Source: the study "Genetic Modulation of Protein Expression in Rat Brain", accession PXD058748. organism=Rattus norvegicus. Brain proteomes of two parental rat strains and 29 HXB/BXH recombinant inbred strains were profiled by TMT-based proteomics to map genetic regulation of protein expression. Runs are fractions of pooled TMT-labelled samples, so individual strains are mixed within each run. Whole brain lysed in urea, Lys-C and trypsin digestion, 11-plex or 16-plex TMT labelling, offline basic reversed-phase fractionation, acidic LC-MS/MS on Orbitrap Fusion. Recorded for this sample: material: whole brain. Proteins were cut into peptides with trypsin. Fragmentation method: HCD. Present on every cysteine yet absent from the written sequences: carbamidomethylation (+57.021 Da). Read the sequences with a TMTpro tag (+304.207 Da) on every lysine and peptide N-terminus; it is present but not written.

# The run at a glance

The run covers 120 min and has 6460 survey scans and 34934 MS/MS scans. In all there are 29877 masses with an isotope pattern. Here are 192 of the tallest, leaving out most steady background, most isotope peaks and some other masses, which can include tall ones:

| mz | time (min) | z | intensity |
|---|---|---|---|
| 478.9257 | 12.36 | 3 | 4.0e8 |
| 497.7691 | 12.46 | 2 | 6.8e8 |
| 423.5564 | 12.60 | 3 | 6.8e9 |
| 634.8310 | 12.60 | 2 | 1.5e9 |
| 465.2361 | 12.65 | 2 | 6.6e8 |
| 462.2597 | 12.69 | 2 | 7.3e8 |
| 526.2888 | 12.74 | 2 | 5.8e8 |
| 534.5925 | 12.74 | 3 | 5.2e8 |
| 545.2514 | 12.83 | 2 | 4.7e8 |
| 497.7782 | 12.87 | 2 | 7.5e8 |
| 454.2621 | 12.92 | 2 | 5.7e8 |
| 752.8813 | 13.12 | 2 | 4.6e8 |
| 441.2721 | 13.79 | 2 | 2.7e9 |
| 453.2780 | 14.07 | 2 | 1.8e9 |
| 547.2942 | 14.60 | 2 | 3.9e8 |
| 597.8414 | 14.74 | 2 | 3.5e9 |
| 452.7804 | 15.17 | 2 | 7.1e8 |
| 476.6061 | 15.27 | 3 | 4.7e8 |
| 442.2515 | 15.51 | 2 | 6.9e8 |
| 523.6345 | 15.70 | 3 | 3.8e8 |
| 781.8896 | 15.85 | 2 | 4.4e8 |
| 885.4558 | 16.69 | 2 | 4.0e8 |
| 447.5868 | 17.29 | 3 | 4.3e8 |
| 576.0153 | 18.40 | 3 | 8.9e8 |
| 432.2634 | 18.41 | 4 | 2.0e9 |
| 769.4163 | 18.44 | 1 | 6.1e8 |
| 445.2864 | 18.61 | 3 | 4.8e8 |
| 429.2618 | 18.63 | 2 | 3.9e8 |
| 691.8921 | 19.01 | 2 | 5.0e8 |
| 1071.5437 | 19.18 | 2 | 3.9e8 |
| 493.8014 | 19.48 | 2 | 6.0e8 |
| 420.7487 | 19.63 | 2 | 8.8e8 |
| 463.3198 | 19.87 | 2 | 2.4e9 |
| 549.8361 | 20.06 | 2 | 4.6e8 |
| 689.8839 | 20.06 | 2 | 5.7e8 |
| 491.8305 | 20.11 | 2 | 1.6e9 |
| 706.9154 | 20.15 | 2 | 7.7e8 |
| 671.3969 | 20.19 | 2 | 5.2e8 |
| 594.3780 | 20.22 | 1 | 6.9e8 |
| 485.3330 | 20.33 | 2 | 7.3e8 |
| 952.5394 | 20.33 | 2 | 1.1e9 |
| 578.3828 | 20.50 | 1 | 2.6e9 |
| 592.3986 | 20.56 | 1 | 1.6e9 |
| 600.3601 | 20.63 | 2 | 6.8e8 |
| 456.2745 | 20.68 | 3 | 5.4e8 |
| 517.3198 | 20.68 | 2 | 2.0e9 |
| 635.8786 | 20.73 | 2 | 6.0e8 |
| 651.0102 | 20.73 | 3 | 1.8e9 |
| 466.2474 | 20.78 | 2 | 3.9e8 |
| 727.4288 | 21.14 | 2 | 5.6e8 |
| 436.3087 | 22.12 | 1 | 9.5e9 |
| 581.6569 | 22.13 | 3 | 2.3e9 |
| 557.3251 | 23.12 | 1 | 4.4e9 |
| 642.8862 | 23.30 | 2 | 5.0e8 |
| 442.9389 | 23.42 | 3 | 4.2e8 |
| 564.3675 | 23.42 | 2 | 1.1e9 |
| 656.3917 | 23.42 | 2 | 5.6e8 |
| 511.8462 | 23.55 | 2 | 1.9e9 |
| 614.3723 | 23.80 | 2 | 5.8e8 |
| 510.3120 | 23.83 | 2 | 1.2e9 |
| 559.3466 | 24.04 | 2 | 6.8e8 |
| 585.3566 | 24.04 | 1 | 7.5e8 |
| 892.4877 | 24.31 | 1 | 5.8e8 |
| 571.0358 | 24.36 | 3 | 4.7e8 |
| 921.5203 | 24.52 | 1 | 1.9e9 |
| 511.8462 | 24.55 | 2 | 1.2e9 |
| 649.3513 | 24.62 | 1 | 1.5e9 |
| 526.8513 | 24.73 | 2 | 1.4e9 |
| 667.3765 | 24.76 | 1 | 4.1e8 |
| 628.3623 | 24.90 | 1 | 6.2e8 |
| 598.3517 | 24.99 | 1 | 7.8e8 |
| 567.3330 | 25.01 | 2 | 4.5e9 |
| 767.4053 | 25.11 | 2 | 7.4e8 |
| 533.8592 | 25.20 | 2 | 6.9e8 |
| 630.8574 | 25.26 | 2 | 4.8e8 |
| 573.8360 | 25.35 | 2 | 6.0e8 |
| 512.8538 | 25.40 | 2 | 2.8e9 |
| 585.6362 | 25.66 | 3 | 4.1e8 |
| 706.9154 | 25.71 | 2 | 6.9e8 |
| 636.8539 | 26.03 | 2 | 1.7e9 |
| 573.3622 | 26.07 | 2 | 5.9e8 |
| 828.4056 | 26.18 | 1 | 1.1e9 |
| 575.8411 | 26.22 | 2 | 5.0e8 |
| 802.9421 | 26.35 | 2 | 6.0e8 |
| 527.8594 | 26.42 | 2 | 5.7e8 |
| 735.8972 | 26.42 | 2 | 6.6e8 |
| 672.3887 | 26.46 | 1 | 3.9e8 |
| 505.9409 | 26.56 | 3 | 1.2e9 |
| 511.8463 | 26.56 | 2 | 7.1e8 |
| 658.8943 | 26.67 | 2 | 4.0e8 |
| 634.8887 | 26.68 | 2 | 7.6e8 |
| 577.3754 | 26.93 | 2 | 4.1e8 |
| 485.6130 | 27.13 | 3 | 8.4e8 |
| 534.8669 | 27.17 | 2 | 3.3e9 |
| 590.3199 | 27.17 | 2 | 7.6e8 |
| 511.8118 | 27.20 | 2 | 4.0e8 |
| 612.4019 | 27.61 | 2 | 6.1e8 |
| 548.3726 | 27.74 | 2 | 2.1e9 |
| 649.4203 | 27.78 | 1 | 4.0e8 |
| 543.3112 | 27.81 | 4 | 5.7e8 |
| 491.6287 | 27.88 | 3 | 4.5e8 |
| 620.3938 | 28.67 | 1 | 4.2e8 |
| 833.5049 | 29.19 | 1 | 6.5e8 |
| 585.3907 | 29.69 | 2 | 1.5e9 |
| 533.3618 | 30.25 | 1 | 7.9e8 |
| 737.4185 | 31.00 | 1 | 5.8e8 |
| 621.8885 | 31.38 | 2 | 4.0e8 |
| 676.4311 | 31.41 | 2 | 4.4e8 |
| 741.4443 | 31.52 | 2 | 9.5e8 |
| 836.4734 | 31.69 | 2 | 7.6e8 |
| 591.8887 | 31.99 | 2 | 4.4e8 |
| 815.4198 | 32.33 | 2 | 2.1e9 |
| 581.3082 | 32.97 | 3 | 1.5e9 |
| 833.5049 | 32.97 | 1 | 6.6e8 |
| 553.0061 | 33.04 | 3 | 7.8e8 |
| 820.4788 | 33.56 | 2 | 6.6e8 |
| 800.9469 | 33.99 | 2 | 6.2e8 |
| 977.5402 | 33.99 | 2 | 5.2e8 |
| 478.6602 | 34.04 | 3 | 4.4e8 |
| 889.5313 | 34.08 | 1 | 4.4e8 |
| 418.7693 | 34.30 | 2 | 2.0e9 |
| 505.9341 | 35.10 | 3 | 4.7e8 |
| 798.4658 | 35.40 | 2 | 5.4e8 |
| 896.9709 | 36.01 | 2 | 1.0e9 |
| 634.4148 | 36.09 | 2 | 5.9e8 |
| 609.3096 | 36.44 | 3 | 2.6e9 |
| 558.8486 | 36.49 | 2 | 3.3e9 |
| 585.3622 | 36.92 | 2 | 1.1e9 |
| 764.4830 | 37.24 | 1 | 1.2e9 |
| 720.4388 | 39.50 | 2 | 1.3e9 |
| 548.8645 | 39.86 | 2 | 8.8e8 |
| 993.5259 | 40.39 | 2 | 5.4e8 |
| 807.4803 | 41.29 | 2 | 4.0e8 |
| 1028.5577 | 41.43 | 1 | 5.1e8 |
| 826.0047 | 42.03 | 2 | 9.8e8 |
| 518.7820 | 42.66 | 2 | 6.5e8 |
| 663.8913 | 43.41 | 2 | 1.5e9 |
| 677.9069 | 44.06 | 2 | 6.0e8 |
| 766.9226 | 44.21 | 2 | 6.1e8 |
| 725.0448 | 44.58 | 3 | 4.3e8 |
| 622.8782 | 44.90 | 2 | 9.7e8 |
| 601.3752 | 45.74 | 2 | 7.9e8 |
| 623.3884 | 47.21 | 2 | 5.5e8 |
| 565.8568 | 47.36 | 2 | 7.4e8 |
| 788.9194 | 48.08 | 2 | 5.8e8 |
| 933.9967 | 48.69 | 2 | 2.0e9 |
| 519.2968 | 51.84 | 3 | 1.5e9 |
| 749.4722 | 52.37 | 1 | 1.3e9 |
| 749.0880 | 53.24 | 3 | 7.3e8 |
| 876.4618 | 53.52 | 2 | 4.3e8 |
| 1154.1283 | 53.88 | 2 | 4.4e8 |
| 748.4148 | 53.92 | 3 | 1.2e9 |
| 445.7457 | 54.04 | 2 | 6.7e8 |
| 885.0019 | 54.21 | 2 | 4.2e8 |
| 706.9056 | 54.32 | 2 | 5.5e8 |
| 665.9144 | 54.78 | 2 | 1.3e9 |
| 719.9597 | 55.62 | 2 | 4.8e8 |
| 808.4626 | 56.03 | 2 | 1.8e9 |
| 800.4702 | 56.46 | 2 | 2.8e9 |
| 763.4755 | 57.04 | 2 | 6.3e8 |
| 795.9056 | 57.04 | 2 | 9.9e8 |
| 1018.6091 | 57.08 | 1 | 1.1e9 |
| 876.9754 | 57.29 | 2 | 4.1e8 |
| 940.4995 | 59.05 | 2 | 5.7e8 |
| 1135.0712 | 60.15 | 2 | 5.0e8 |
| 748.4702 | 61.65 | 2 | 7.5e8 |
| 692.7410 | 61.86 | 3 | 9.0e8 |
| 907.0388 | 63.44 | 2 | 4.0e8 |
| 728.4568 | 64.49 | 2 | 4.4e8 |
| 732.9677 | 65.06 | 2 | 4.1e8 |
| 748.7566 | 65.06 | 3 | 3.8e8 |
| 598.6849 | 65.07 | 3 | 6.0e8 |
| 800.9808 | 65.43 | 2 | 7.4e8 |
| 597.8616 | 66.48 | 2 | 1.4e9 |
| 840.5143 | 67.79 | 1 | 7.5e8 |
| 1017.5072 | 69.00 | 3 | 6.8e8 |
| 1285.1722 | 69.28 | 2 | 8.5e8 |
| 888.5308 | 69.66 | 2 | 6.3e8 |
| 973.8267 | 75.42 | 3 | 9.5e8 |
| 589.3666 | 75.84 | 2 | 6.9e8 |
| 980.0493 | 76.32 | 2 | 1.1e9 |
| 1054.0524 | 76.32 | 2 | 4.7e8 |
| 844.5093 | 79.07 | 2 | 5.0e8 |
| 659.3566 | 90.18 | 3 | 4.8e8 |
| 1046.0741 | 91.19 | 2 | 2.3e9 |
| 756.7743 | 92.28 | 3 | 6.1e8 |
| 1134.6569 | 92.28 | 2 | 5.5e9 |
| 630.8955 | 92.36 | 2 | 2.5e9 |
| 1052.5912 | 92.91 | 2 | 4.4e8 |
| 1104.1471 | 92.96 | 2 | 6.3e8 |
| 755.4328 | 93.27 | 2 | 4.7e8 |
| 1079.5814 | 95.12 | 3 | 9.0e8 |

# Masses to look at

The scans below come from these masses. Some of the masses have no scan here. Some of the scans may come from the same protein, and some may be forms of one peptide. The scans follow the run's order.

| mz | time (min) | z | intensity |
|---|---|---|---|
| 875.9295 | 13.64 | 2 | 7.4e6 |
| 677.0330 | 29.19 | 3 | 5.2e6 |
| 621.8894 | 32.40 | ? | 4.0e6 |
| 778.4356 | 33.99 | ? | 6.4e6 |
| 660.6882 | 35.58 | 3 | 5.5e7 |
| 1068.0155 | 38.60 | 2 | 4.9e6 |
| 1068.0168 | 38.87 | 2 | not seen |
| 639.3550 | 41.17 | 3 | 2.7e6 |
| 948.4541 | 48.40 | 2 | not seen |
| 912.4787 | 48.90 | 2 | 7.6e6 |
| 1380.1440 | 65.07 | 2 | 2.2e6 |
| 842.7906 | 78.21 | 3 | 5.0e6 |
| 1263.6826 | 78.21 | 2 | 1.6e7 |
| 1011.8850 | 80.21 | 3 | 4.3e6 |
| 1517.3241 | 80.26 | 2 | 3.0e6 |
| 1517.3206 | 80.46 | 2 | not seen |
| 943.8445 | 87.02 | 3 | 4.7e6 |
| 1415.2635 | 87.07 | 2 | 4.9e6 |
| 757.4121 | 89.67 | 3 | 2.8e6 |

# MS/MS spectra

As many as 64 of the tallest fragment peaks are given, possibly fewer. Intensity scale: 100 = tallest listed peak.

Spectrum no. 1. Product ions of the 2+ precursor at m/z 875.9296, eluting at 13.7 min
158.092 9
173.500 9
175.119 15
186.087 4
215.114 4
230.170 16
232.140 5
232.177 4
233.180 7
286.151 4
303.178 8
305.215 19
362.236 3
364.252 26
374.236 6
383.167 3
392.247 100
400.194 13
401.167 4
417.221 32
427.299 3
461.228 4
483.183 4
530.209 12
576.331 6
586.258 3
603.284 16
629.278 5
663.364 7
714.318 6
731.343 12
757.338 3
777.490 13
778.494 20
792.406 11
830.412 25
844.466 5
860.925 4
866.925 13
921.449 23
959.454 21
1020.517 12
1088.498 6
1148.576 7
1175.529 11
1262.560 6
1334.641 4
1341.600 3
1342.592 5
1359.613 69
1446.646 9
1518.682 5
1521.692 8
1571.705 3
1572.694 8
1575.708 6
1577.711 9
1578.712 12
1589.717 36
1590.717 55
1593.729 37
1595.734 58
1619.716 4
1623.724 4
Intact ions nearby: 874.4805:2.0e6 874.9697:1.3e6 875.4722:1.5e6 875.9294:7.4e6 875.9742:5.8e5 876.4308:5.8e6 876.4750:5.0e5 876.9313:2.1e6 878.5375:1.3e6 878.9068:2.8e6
Potential peptides: {"SPSSEEVQGENAGR": "99%"}
From: 1-phosphatidylinositol 4,5-bisphosphate phosphodiesterase beta-1 (Plcb1, P10687)
Marked peaks: 158.092 y1-NH3+ | 175.119 y1+ | 186.087 int QG | 215.114 y2-NH3+ | 232.140 y2+ | 286.151 y3-NH3+ | 303.178 y3+ | 305.215 cleaved tag | 364.252 a1+ | 392.247 b1+ | 400.194 y4-NH3+ | 401.167 int PSSE | 417.221 y4+ | 530.209 int PSSEE | 576.331 b3+ | 586.258 y6-NH3+ | 603.284 y6+ | 629.278 int PSSEEV | 663.364 b4+ | 714.318 y7-NH3+ | 731.343 y7+ | 792.406 b5+ | 830.412 y8+ | 866.925 precursor-H2O++ | 921.449 b6+ | 959.454 y9+ | 1020.517 b7+ | 1088.498 y10+ | 1148.576 b8+ | 1175.529 y11+ | 1262.560 y12+ | 1334.641 b10+ | 1341.600 y13-H2O+ | 1342.592 y13-NH3+ | 1359.613 y13+

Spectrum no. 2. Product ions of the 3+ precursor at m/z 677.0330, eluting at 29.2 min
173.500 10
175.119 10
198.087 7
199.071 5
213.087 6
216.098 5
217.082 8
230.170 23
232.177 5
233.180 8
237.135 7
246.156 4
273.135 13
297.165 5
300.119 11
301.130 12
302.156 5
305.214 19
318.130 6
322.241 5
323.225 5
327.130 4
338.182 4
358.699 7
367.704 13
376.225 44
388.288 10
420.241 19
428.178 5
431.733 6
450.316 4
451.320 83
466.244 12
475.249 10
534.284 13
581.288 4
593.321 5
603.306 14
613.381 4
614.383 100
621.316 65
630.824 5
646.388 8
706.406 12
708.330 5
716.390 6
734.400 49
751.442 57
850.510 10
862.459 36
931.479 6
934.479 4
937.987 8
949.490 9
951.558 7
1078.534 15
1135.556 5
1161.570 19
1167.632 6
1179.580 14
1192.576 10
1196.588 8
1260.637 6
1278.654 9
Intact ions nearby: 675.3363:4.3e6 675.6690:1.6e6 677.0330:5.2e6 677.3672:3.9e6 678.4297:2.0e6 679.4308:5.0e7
Potential peptides: {"DNSLQSETVHYK": "99%"}
From: E3 ubiquitin ligase Rnf157 (Rnf157, M0R5D6)
Marked peaks: 198.087 int QS-H2O | 199.071 int SE-H2O | 216.098 int QS | 217.082 int SE | 237.135 int VH | 273.135 int HY-CO | 300.119 int SET-H2O | 301.130 int HY | 305.214 cleaved tag | 318.130 int SET | 338.182 int TVH | 376.225 y3++ | 420.241 b1+ | 451.320 y1+ | 534.284 b2+ | 593.321 a3+ | 603.306 b3-H2O+ | 614.383 y2+ | 621.316 b3+ | 706.406 a4+ | 716.390 b4-H2O+ | 734.400 b4+ | 751.442 y3+ | 850.510 y4+ | 862.459 b5+ | 931.479 b6-H2O+ | 949.490 b6+ | 951.558 y5+ | 1078.534 b7+ | 1161.570 b8-H2O+ | 1167.632 y7+ | 1179.580 b8+ | 1260.637 b9-H2O+ | 1278.654 b9+

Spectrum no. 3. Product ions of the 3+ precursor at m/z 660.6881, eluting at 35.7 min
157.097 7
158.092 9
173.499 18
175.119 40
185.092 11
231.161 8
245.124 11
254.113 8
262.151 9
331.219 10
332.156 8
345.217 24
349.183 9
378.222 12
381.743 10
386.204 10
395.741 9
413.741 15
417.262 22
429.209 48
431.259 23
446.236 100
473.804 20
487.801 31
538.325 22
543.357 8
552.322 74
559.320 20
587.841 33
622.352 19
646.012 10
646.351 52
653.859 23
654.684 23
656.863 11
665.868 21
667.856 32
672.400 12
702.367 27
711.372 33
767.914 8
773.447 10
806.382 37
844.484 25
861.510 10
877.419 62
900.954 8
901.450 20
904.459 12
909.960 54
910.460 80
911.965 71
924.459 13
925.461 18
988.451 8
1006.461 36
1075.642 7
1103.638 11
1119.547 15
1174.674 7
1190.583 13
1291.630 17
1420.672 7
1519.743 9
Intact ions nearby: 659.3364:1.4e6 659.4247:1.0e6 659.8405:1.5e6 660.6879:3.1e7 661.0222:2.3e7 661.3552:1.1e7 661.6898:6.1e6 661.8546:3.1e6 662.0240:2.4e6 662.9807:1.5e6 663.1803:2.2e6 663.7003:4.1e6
Potential peptides: {"RVETALEACSLPSSR": "99%"}
From: 1-phosphatidylinositol 4,5-bisphosphate phosphodiesterase beta-1 (Plcb1, P10687)
Marked peaks: 157.097 int PS-CO | 158.092 y1-NH3+ | 175.119 y1+ | 185.092 int PS | 231.161 b1++ | 245.124 y2-NH3+ | 262.151 y2+ | 332.156 y3-NH3+ | 345.217 b3++ | 349.183 y3+ | 395.741 b4++ | 429.209 y4-NH3+ | 431.259 b5++ | 446.236 y4+ | 487.801 b6++ | 543.357 b2-NH3+ | 552.322 b7++ | 559.320 y5+ | 587.841 b8++ | 646.351 y6+ | 654.684 precursor-H2O+++ | 667.856 b9++ | 672.400 b3-NH3+ | 702.367 b10-H2O++ | 711.372 b10++ | 767.914 b11++ | 773.447 b4-NH3+ | 806.382 y7+ | 844.484 b5-NH3+ | 861.510 b5+ | 877.419 y8+ | 988.451 y9-H2O+ | 1006.461 y9+ | 1075.642 a7+ | 1103.638 b7+ | 1119.547 y10+ | 1174.674 b8+ | 1190.583 y11+ | 1291.630 y12+ | 1420.672 y13+ | 1519.743 y14+

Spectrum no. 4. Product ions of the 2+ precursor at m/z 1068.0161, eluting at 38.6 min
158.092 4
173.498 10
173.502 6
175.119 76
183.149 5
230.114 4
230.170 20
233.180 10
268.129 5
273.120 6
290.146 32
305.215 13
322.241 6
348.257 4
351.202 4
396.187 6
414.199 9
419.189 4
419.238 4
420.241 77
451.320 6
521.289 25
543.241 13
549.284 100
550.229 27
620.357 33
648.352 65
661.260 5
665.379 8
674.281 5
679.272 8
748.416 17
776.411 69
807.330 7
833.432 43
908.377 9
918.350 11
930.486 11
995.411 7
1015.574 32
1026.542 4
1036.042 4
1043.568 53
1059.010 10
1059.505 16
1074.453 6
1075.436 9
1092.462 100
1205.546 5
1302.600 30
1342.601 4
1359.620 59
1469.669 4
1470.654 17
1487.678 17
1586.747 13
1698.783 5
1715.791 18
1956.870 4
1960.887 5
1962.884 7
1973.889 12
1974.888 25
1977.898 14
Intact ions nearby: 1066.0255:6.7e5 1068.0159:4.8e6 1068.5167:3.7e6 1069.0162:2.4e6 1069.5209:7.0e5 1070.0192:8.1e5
Potential peptides: {"DEVQGPIPSTQEMEDR": "99%"}
From: Zinc finger FYVE-type containing 19 (Zfyve19, A0A8I6GL48)
Marked peaks: 158.092 y1-NH3+ | 175.119 y1+ | 230.114 int TQ | 273.120 y2-NH3+ | 290.146 y2+ | 305.215 cleaved tag | 414.199 int EVQG | 419.189 y3+ | 420.241 b1+ | 521.289 a2+ | 543.241 int PSTQE | 549.284 b2+ | 550.229 y4+ | 620.357 a3+ | 648.352 b3+ | 661.260 y5-H2O+ | 674.281 int PSTQEM | 679.272 y5+ | 748.416 a4+ | 776.411 b4+ | 807.330 y6+ | 833.432 b5+ | 908.377 y7+ | 930.486 b6+ | 995.411 y8+ | 1015.574 a7+ | 1026.542 b7-NH3+ | 1043.568 b7+ | 1059.010 precursor-H2O++ | 1059.505 precursor-NH3++ | 1074.453 y9-H2O+ | 1075.436 y9-NH3+ | 1092.462 y9+ | 1205.546 y10+ | 1302.600 y11+ | 1342.601 y12-NH3+ | 1359.620 y12+ | 1469.669 y13-H2O+ | 1470.654 y13-NH3+ | 1487.678 y13+ | 1586.747 y14+ | 1715.791 y15+

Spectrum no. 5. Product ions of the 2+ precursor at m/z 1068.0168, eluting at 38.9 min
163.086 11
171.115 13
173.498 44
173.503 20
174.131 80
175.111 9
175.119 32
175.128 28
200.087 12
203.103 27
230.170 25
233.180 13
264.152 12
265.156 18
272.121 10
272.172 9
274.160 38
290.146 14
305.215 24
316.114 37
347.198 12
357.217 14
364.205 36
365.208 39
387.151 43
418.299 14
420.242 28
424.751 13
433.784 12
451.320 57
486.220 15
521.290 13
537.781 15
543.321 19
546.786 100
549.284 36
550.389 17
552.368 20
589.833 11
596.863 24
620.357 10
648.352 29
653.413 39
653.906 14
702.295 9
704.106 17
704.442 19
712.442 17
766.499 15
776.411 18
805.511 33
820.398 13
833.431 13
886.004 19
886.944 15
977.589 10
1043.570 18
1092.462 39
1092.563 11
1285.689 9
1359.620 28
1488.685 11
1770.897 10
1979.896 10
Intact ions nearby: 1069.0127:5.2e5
Same precursor as scan 4 and at about the same time. The peaks in common include that scan's b3+, b4+, b5+, b7+, y1+, y2+, y9+ and y12+.
Potential peptides: {"DEVQGPIPSTQEMEDR": "99%"}
From: Zinc finger FYVE-type containing 19 (Zfyve19, A0A8I6GL48)
Marked peaks: 175.119 y1+ | 290.146 y2+ | 305.215 cleaved tag | 420.242 b1+ | 521.290 a2+ | 549.284 b2+ | 620.357 a3+ | 648.352 b3+ | 776.411 b4+ | 833.431 b5+ | 1043.570 b7+ | 1092.462 y9+ | 1359.620 y12+

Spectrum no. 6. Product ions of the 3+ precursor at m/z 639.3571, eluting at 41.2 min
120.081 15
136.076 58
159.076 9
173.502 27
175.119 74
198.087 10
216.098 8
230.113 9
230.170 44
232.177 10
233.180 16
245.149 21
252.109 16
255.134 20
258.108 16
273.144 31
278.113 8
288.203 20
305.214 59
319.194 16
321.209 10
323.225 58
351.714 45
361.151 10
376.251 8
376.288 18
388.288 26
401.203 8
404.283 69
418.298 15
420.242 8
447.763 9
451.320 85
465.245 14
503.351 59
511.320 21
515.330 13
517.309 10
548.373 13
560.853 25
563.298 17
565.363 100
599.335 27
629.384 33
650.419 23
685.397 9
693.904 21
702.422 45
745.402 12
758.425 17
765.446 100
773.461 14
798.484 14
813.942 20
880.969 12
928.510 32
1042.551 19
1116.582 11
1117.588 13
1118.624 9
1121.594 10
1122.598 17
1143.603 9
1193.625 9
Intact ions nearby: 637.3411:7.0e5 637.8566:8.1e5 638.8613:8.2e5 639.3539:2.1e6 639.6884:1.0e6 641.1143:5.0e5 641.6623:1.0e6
Potential peptides: {"VVFDYNTAHNK": "99%"}
From: E3 ubiquitin/ISG15 ligase TRIM25 (Trim25, Q6P7B3)
Marked peaks: 120.081 Imm-F | 136.076 Imm-Y | 198.087 int NT-H2O | 216.098 int NT | 252.109 int HN | 278.113 int YN | 305.214 cleaved tag | 351.714 y3++ | 376.288 a1+ | 404.283 b1+ | 451.320 y1+ | 503.351 b2+ | 565.363 y2+ | 650.419 b3+ | 685.397 y3-NH3+ | 702.422 y3+ | 765.446 b4+ | 773.461 y4+ | 928.510 b5+ | 1042.551 b6+ | 1143.603 b7+

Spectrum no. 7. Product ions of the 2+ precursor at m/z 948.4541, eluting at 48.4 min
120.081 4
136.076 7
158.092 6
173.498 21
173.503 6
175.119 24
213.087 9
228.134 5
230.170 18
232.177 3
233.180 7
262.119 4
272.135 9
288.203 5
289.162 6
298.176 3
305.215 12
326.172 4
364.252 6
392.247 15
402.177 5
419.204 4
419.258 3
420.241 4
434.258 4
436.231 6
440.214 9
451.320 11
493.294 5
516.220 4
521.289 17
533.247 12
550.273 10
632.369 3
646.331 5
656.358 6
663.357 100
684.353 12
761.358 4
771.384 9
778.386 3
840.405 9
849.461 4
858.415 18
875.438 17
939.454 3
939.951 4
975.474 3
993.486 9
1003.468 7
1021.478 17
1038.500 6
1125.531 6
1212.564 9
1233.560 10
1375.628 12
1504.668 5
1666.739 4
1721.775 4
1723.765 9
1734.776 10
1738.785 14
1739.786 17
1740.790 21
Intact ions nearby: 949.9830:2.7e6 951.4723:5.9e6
Potential peptides: {"SEYSSYPDINFNR": "99%"}
From: Poly(ADP-ribose) glycohydrolase (Parg, Q9QYM2)
Marked peaks: 120.081 Imm-F | 136.076 Imm-Y | 158.092 y1-NH3+ | 175.119 y1+ | 213.087 int PD | 228.134 int IN | 262.119 int NF | 272.135 y2-NH3+ | 289.162 y2+ | 305.215 cleaved tag | 326.172 int PDI | 364.252 a1+ | 392.247 b1+ | 419.204 y3-NH3+ | 436.231 y3+ | 440.214 int PDIN | 493.294 a2+ | 521.289 b2+ | 533.247 y4-NH3+ | 550.273 y4+ | 646.331 y5-NH3+ | 656.358 a3+ | 663.357 y5+ | 684.353 b3+ | 761.358 y6-NH3+ | 771.384 b4+ | 778.386 y6+ | 840.405 b5-H2O+ | 858.415 b5+ | 875.438 y7+ | 939.454 precursor-H2O++ | 939.951 precursor-NH3++ | 993.486 a6+ | 1003.468 b6-H2O+ | 1021.478 b6+ | 1038.500 y8+ | 1125.531 y9+ | 1212.564 y10+ | 1233.560 b8+ | 1375.628 y11+ | 1504.668 y12+

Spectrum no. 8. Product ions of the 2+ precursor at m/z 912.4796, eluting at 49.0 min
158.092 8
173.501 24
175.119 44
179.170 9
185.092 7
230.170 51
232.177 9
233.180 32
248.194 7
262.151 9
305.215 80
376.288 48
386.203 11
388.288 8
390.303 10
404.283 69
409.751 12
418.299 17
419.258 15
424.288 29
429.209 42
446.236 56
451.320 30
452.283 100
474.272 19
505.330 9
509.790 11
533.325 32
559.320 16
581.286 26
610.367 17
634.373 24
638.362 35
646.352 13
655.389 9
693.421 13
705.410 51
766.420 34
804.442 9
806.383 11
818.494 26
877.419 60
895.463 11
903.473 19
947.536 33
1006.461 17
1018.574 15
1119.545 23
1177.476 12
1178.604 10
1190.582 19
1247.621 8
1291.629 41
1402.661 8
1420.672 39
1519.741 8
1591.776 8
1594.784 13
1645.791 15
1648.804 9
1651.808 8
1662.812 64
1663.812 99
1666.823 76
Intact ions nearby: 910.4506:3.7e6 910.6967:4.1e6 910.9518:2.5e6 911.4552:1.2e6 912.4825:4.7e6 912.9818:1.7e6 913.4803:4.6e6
Relative to scan 3, this peptide measures about 156.10 Da lighter. Recurring here: scan 3's y6+, y7+, y8+, y9+, y10+, y11+, y12+ and y13+. Moved by the same mass: scan 3's b5+ to 705.410 (b4+ here), b7+ to 947.536 (b6+ here), b8+ to 1018.574 (b7+ here).
Potential peptides: {"VETALEACSLPSSR": "99%"}
From: 1-phosphatidylinositol 4,5-bisphosphate phosphodiesterase beta-1 (Plcb1, P10687)
Marked peaks: 158.092 y1-NH3+ | 175.119 y1+ | 185.092 int PS | 262.151 y2+ | 305.215 cleaved tag | 376.288 a1+ | 404.283 b1+ | 429.209 y4-NH3+ | 446.236 y4+ | 505.330 a2+ | 533.325 b2+ | 559.320 y5+ | 634.373 b3+ | 646.352 y6+ | 705.410 b4+ | 806.383 y7+ | 818.494 b5+ | 877.419 y8+ | 903.473 precursor-H2O++ | 947.536 b6+ | 1006.461 y9+ | 1018.574 b7+ | 1119.545 y10+ | 1178.604 b8+ | 1190.582 y11+ | 1247.621 b9-H2O+ | 1291.629 y12+ | 1402.661 y13-H2O+ | 1420.672 y13+

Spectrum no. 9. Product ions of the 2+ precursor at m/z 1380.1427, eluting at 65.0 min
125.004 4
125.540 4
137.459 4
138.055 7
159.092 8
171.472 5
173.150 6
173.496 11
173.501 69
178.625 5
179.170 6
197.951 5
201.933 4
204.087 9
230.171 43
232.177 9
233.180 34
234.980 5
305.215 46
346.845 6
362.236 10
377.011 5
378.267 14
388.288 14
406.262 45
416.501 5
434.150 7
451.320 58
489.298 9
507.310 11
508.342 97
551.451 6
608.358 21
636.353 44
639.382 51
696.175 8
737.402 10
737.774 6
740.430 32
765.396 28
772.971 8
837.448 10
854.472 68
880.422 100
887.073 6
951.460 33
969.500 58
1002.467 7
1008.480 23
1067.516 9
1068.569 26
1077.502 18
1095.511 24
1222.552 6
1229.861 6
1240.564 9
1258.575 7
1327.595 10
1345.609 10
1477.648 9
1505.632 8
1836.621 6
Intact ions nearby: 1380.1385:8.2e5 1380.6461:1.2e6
Potential peptides: {"TTEEDAGSYSCWVDNTMGK": "99%"}
From: Neural cell adhesion molecule L1-like protein (Chl1, M0RC17)
Marked peaks: 159.092 Imm-W | 305.215 cleaved tag | 378.267 a1+ | 406.262 b1+ | 434.150 int SCW | 451.320 y1+ | 489.298 b2-H2O+ | 507.310 b2+ | 508.342 y2+ | 608.358 a3+ | 636.353 b3+ | 639.382 y3+ | 737.402 a4+ | 740.430 y4+ | 765.396 b4+ | 837.448 y5-NH3+ | 854.472 y5+ | 880.422 b5+ | 951.460 b6+ | 969.500 y6+ | 1008.480 b7+ | 1067.516 a8+ | 1068.569 y7+ | 1077.502 b8-H2O+ | 1095.511 b8+ | 1240.564 b9-H2O+ | 1258.575 b9+ | 1327.595 b10-H2O+ | 1345.609 b10+ | 1477.648 a11+ | 1505.632 b11+

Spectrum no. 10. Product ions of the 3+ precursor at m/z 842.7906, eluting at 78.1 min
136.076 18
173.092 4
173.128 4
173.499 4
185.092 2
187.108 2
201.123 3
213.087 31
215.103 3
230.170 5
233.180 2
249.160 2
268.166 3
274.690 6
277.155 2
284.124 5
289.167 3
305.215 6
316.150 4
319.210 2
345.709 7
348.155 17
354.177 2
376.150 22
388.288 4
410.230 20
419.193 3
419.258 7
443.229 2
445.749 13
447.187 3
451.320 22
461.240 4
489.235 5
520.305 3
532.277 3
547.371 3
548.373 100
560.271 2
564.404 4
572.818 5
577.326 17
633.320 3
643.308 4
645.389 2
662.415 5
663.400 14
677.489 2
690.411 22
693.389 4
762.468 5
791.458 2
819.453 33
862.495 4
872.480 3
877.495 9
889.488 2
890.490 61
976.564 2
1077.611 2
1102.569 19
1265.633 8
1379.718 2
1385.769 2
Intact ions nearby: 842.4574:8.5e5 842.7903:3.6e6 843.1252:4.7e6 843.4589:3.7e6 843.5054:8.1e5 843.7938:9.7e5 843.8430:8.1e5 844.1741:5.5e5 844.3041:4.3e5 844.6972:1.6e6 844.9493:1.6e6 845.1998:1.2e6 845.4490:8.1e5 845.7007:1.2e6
Potential peptides: {"NTGIEAPDYLATVDVDPK": "99%"}
From: Methanethiol oxidase (Selenbp1, Q8VIF7)
Marked peaks: 136.076 Imm-Y | 173.092 int AT | 173.128 int TV-CO | 185.092 int PD-CO | 187.108 int VD-CO | 201.123 int TV | 213.087 int PD | 215.103 int VD | 249.160 int YL-CO | 274.690 y2++ | 277.155 int YL | 284.124 int APD | 305.215 cleaved tag | 316.150 int TVD | 376.150 int PDY | 419.258 b1+ | 447.187 int APDY | 451.320 y1+ | 489.235 int PDYL | 520.305 b2+ | 548.373 y2+ | 560.271 int PDYLA | 577.326 b3+ | 645.389 y3-H2O+ | 662.415 a4+ | 663.400 y3+ | 690.411 b4+ | 762.468 y4+ | 791.458 a5+ | 819.453 b5+ | 862.495 a6+ | 872.480 b6-H2O+ | 877.495 y5+ | 890.490 b6+ | 976.564 y6+ | 1077.611 y7+ | 1102.569 b8+ | 1265.633 b9+

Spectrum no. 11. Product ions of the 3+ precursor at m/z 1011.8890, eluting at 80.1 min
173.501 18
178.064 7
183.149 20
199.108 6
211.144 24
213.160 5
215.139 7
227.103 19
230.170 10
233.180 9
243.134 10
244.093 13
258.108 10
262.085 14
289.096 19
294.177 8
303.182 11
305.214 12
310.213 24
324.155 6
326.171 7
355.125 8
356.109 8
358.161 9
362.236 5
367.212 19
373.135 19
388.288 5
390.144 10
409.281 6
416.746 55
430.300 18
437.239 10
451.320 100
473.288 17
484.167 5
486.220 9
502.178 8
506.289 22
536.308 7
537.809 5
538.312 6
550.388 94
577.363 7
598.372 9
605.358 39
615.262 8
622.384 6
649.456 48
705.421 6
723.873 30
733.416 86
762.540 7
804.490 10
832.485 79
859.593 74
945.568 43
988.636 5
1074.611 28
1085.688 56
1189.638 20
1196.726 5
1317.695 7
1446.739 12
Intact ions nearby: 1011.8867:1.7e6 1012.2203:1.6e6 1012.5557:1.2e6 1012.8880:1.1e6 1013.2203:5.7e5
Potential peptides: {"GGSVQVLEDQELTCQPEPLVVK": "99%"}
From: Methanethiol oxidase (Selenbp1, Q8VIF7)
Marked peaks: 183.149 int PL-CO | 199.108 int PE-CO | 211.144 int PL | 213.160 int VL | 215.139 int LT | 227.103 int PE | 243.134 int LE | 244.093 int DQ | 258.108 int QE | 262.085 int TC | 289.096 int CQ | 305.214 cleaved tag | 310.213 int PLV | 324.155 int PEP | 355.125 int EDQ-H2O | 358.161 int LED | 362.236 b1+ | 373.135 int EDQ | 390.144 int TCQ | 409.281 int PLVV | 430.300 y5++ | 437.239 int PEPL | 451.320 y1+ | 486.220 int LEDQ | 502.178 int EDQE | 506.289 b3+ | 536.308 int PEPLV | 550.388 y2+ | 577.363 a4+ | 598.372 y8-H2O++ | 605.358 b4+ | 649.456 y3+ | 705.421 a5+ | 733.416 b5+ | 762.540 y4+ | 804.490 a6+ | 832.485 b6+ | 859.593 y5+ | 945.568 b7+ | 988.636 y6+ | 1074.611 b8+ | 1085.688 y7+ | 1189.638 b9+ | 1196.726 y8-NH3+ | 1317.695 b10+ | 1446.739 b11+

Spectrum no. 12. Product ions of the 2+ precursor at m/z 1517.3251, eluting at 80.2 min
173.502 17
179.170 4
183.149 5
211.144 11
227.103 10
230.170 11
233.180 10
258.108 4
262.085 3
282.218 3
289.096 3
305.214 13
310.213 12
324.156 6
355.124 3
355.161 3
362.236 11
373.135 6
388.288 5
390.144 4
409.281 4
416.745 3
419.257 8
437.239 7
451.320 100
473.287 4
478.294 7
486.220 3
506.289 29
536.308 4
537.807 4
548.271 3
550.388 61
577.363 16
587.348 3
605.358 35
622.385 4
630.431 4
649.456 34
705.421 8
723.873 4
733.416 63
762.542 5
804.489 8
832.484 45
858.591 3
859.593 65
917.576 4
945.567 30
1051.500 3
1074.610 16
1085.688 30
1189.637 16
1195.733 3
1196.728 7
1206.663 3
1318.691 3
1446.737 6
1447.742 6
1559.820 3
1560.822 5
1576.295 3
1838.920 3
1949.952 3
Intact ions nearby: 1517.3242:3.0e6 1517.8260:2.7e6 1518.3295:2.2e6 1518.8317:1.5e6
The same neutral mass as scan 11, in a different charge state and at about the same time. Shared peaks include that scan's b9+, b11+, y1+, y2+, y3+, y4+, y5+ and y7+.
Potential peptides: {"GGSVQVLEDQELTCQPEPLVVK": "99%"}
From: Methanethiol oxidase (Selenbp1, Q8VIF7)
Marked peaks: 183.149 int PL-CO | 211.144 int PL | 227.103 int PE | 258.108 int QE | 262.085 int TC | 289.096 int CQ | 305.214 cleaved tag | 310.213 int PLV | 324.156 int PEP | 355.124 int EDQ-H2O | 355.161 int QPE | 362.236 b1+ | 373.135 int EDQ | 390.144 int TCQ | 409.281 int PLVV | 419.257 b2+ | 437.239 int PEPL | 451.320 y1+ | 478.294 a3+ | 486.220 int LEDQ | 506.289 b3+ | 536.308 int PEPLV | 550.388 y2+ | 577.363 a4+ | 587.348 b4-H2O+ | 605.358 b4+ | 649.456 y3+ | 705.421 a5+ | 733.416 b5+ | 762.542 y4+ | 804.489 a6+ | 832.484 b6+ | 859.593 y5+ | 917.576 a7+ | 945.567 b7+ | 1074.610 b8+ | 1085.688 y7+ | 1189.637 b9+ | 1195.733 y8-H2O+ | 1196.728 y8-NH3+ | 1446.737 b11+ | 1447.742 b11+ M+1 | 1559.820 b12+ | 1560.822 b12+ M+1

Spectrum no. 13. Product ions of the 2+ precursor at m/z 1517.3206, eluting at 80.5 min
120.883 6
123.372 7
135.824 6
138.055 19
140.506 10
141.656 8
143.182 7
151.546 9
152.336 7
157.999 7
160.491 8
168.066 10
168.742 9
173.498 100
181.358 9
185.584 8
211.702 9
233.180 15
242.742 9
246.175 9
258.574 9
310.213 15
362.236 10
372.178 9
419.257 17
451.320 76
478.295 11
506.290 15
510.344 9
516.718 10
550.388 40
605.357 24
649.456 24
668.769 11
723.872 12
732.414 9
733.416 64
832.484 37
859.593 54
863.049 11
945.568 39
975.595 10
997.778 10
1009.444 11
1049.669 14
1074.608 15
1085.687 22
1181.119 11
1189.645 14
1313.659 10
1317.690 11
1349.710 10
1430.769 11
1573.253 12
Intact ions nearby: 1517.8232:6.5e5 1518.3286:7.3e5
The same precursor as scan 12 and at about the same time. Recurring here: scan 12's b7+, b8+, b9+, y1+, y2+, y3+, y5+ and y7+.
Potential peptides: {"GGSVQVLEDQELTCQPEPLVVK": "99%"}
From: Methanethiol oxidase (Selenbp1, Q8VIF7)
Marked peaks: 310.213 int PLV | 362.236 b1+ | 419.257 b2+ | 451.320 y1+ | 478.295 a3+ | 506.290 b3+ | 550.388 y2+ | 605.357 b4+ | 649.456 y3+ | 733.416 b5+ | 832.484 b6+ | 859.593 y5+ | 945.568 b7+ | 1074.608 b8+ | 1085.687 y7+ | 1189.645 b9+ | 1317.690 b10+

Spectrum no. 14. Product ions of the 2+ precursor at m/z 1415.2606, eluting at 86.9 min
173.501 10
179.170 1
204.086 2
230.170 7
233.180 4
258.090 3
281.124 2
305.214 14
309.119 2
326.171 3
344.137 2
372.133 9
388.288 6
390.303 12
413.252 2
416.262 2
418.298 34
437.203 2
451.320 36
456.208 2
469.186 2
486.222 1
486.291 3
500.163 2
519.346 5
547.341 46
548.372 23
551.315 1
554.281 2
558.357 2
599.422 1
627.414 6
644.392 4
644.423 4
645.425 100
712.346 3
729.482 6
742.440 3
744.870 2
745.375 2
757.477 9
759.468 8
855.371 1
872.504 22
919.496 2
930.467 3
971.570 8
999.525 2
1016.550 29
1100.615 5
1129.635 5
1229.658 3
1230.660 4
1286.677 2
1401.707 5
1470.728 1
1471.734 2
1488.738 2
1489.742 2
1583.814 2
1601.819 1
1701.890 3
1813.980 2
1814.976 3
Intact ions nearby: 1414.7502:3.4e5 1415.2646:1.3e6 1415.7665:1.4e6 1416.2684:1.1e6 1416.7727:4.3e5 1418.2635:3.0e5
Potential peptides: {"IEPIDVEEGDSIVLPCNPPK": "99%"}
From: Neural cell adhesion molecule L1-like protein (Chl1, M0RC17)
Marked peaks: 258.090 int PC | 305.214 cleaved tag | 326.171 int PID | 372.133 int PCN | 390.303 a1+ | 418.298 b1+ | 451.320 y1+ | 469.186 int PCNP | 519.346 a2+ | 547.341 b2+ | 548.372 y2+ | 554.281 int PIDVE | 627.414 y3-H2O+ | 644.392 b3+ | 645.425 y3+ | 729.482 a4+ | 742.440 y4-NH3+ | 757.477 b4+ | 759.468 y4+ | 872.504 b5+ | 919.496 y5+ | 971.570 b6+ | 999.525 y6-NH3+ | 1016.550 y6+ | 1100.615 b7+ | 1129.635 y7+ | 1229.658 b8+ | 1286.677 b9+ | 1401.707 b10+ | 1470.728 b11-H2O+ | 1471.734 b11-H2O+ M+1 | 1488.738 b11+ | 1489.742 b11+ M+1 | 1583.814 b12-H2O+ | 1601.819 b12+ | 1813.980 b14+ | 1814.976 b14+ M+1

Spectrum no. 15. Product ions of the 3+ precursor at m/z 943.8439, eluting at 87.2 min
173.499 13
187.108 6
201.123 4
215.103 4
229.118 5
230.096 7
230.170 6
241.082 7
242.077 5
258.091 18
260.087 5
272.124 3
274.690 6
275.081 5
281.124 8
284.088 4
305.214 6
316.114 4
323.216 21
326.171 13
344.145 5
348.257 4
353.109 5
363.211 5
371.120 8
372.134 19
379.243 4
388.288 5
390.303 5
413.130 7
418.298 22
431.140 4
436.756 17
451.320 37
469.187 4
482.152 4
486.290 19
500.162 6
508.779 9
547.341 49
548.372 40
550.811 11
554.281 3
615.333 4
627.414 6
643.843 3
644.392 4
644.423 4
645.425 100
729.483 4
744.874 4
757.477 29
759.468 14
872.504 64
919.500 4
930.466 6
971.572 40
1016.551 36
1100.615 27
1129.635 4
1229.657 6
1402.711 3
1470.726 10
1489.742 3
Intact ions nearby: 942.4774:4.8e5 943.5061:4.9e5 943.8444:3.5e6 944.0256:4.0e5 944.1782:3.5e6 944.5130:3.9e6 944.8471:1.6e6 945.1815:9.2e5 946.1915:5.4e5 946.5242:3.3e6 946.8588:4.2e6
The same neutral mass as scan 14, at another charge and at about the same time. The peaks in common include that scan's b8+, y1+, y2+, y3+, y4+, y5+, y6+ and y7+.
Potential peptides: {"IEPIDVEEGDSIVLPCNPPK": "99%"}
From: Neural cell adhesion molecule L1-like protein (Chl1, M0RC17)
Marked peaks: 187.108 int DV-CO | 201.123 int SI | 215.103 int DV | 229.118 int ID | 230.096 int PC-CO | 242.077 int GDS-H2O | 258.091 int PC | 260.087 int GDS | 274.690 y2++ | 275.081 int CN | 305.214 cleaved tag | 316.114 int EEG | 323.216 y3++ | 326.171 int PID | 344.145 int DVE | 372.134 int PCN | 390.303 a1+ | 418.298 b1+ | 431.140 int EEGD | 451.320 y1+ | 469.187 int PCNP | 508.779 y6++ | 547.341 b2+ | 548.372 y2+ | 554.281 int PIDVE | 627.414 y3-H2O+ | 644.392 b3+ | 645.425 y3+ | 729.483 a4+ | 757.477 b4+ | 759.468 y4+ | 872.504 b5+ | 919.500 y5+ | 971.572 b6+ | 1016.551 y6+ | 1100.615 b7+ | 1129.635 y7+ | 1229.657 b8+ | 1470.726 b11-H2O+

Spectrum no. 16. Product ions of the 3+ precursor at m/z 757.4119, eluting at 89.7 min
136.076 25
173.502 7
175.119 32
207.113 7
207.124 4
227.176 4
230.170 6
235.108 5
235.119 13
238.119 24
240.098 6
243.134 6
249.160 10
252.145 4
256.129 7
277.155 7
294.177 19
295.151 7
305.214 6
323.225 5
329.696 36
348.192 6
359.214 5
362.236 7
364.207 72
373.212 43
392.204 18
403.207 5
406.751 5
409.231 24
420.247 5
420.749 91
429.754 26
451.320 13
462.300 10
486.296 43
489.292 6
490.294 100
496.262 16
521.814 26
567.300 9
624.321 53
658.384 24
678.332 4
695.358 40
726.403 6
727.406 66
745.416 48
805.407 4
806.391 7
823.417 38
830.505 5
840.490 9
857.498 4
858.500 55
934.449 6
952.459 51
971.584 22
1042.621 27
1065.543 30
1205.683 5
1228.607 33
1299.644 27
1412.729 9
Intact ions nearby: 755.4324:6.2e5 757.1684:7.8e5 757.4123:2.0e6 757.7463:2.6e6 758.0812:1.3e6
Potential peptides: {"GQPASLLAYLEQAGASPHR": "99%"}
From: Vacuolar protein sorting-associated protein 18 homolog (Vps18, F7F0E9)
Marked peaks: 136.076 Imm-Y | 175.119 y1+ | 207.113 int AY-CO | 207.124 int PH-CO | 227.176 int LL | 235.108 int AY | 235.119 int PH | 238.119 int PAS-H2O | 243.134 int LE | 249.160 int YL-CO | 256.129 int PAS | 277.155 int YL | 295.151 y2-NH3+ | 305.214 cleaved tag | 348.192 int LAY | 362.236 b1+ | 392.204 y3-NH3+ | 403.207 y8-H2O++ | 409.231 y3+ | 462.300 a2+ | 490.294 b2+ | 496.262 y4+ | 567.300 y5+ | 624.321 y6+ | 658.384 b4+ | 678.332 y7-NH3+ | 695.358 y7+ | 727.406 b5-H2O+ | 745.416 b5+ | 805.407 y8-H2O+ | 806.391 y8-NH3+ | 823.417 y8+ | 830.505 a6+ | 840.490 b6-H2O+ | 858.500 b6+ | 934.449 y9-H2O+ | 952.459 y9+ | 971.584 b7+ | 1042.621 b8+ | 1065.543 y10+ | 1205.683 b9+ | 1228.607 y11+ | 1299.644 y12+ | 1412.729 y13+

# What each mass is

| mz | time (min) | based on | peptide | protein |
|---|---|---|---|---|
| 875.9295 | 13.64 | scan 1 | SPSSEEVQGENAGR | Plcb1 |
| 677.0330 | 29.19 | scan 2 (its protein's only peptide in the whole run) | DNSLQSETVHYK | Rnf157 (rests on one peptide) |
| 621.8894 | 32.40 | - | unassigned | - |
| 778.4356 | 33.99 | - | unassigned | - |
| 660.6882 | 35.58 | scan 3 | RVETALEACSLPSSR | Plcb1 |
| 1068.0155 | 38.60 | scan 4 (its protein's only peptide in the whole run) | DEVQGPIPSTQEMEDR | Zfyve19 (rests on one peptide) |
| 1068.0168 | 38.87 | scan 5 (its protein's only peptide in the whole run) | DEVQGPIPSTQEMEDR | Zfyve19 (rests on one peptide) |
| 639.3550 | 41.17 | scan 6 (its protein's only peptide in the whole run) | VVFDYNTAHNK | Trim25 (rests on one peptide) |
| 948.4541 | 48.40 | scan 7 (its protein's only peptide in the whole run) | SEYSSYPDINFNR | Parg (rests on one peptide) |
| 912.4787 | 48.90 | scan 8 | VETALEACSLPSSR | Plcb1 |
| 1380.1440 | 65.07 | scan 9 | TTEEDAGSYSCWVDNTMGK | Chl1 |
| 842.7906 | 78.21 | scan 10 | NTGIEAPDYLATVDVDPK | Selenbp1 |
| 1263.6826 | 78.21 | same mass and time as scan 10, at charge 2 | NTGIEAPDYLATVDVDPK | Selenbp1 |
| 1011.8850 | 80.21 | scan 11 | GGSVQVLEDQELTCQPEPLVVK | Selenbp1 |
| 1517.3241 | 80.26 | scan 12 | GGSVQVLEDQELTCQPEPLVVK | Selenbp1 |
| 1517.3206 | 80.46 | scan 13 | GGSVQVLEDQELTCQPEPLVVK | Selenbp1 |
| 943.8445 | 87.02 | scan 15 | IEPIDVEEGDSIVLPCNPPK | Chl1 |
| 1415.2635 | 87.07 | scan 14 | IEPIDVEEGDSIVLPCNPPK | Chl1 |
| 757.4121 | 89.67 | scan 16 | GQPASLLAYLEQAGASPHR | Vps18 |

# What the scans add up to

- Scans 1, 3 and 8: 3 peptides of 1-phosphatidylinositol 4,5-bisphosphate phosphodiesterase beta-1 (Plcb1, P10687). These scans cover residues 184-198 and 1197-1210 of its 1216 residues.
- Scans 9, 14 and 15: 2 peptides of Neural cell adhesion molecule L1-like protein (Chl1, M0RC17). These scans cover residues 137-156 and 499-517 of its 1224 residues.
- Scans 10, 11, 12 and 13: 2 peptides of Methanethiol oxidase (Selenbp1, Q8VIF7). These scans cover residues 35-52 and 358-379 of its 472 residues.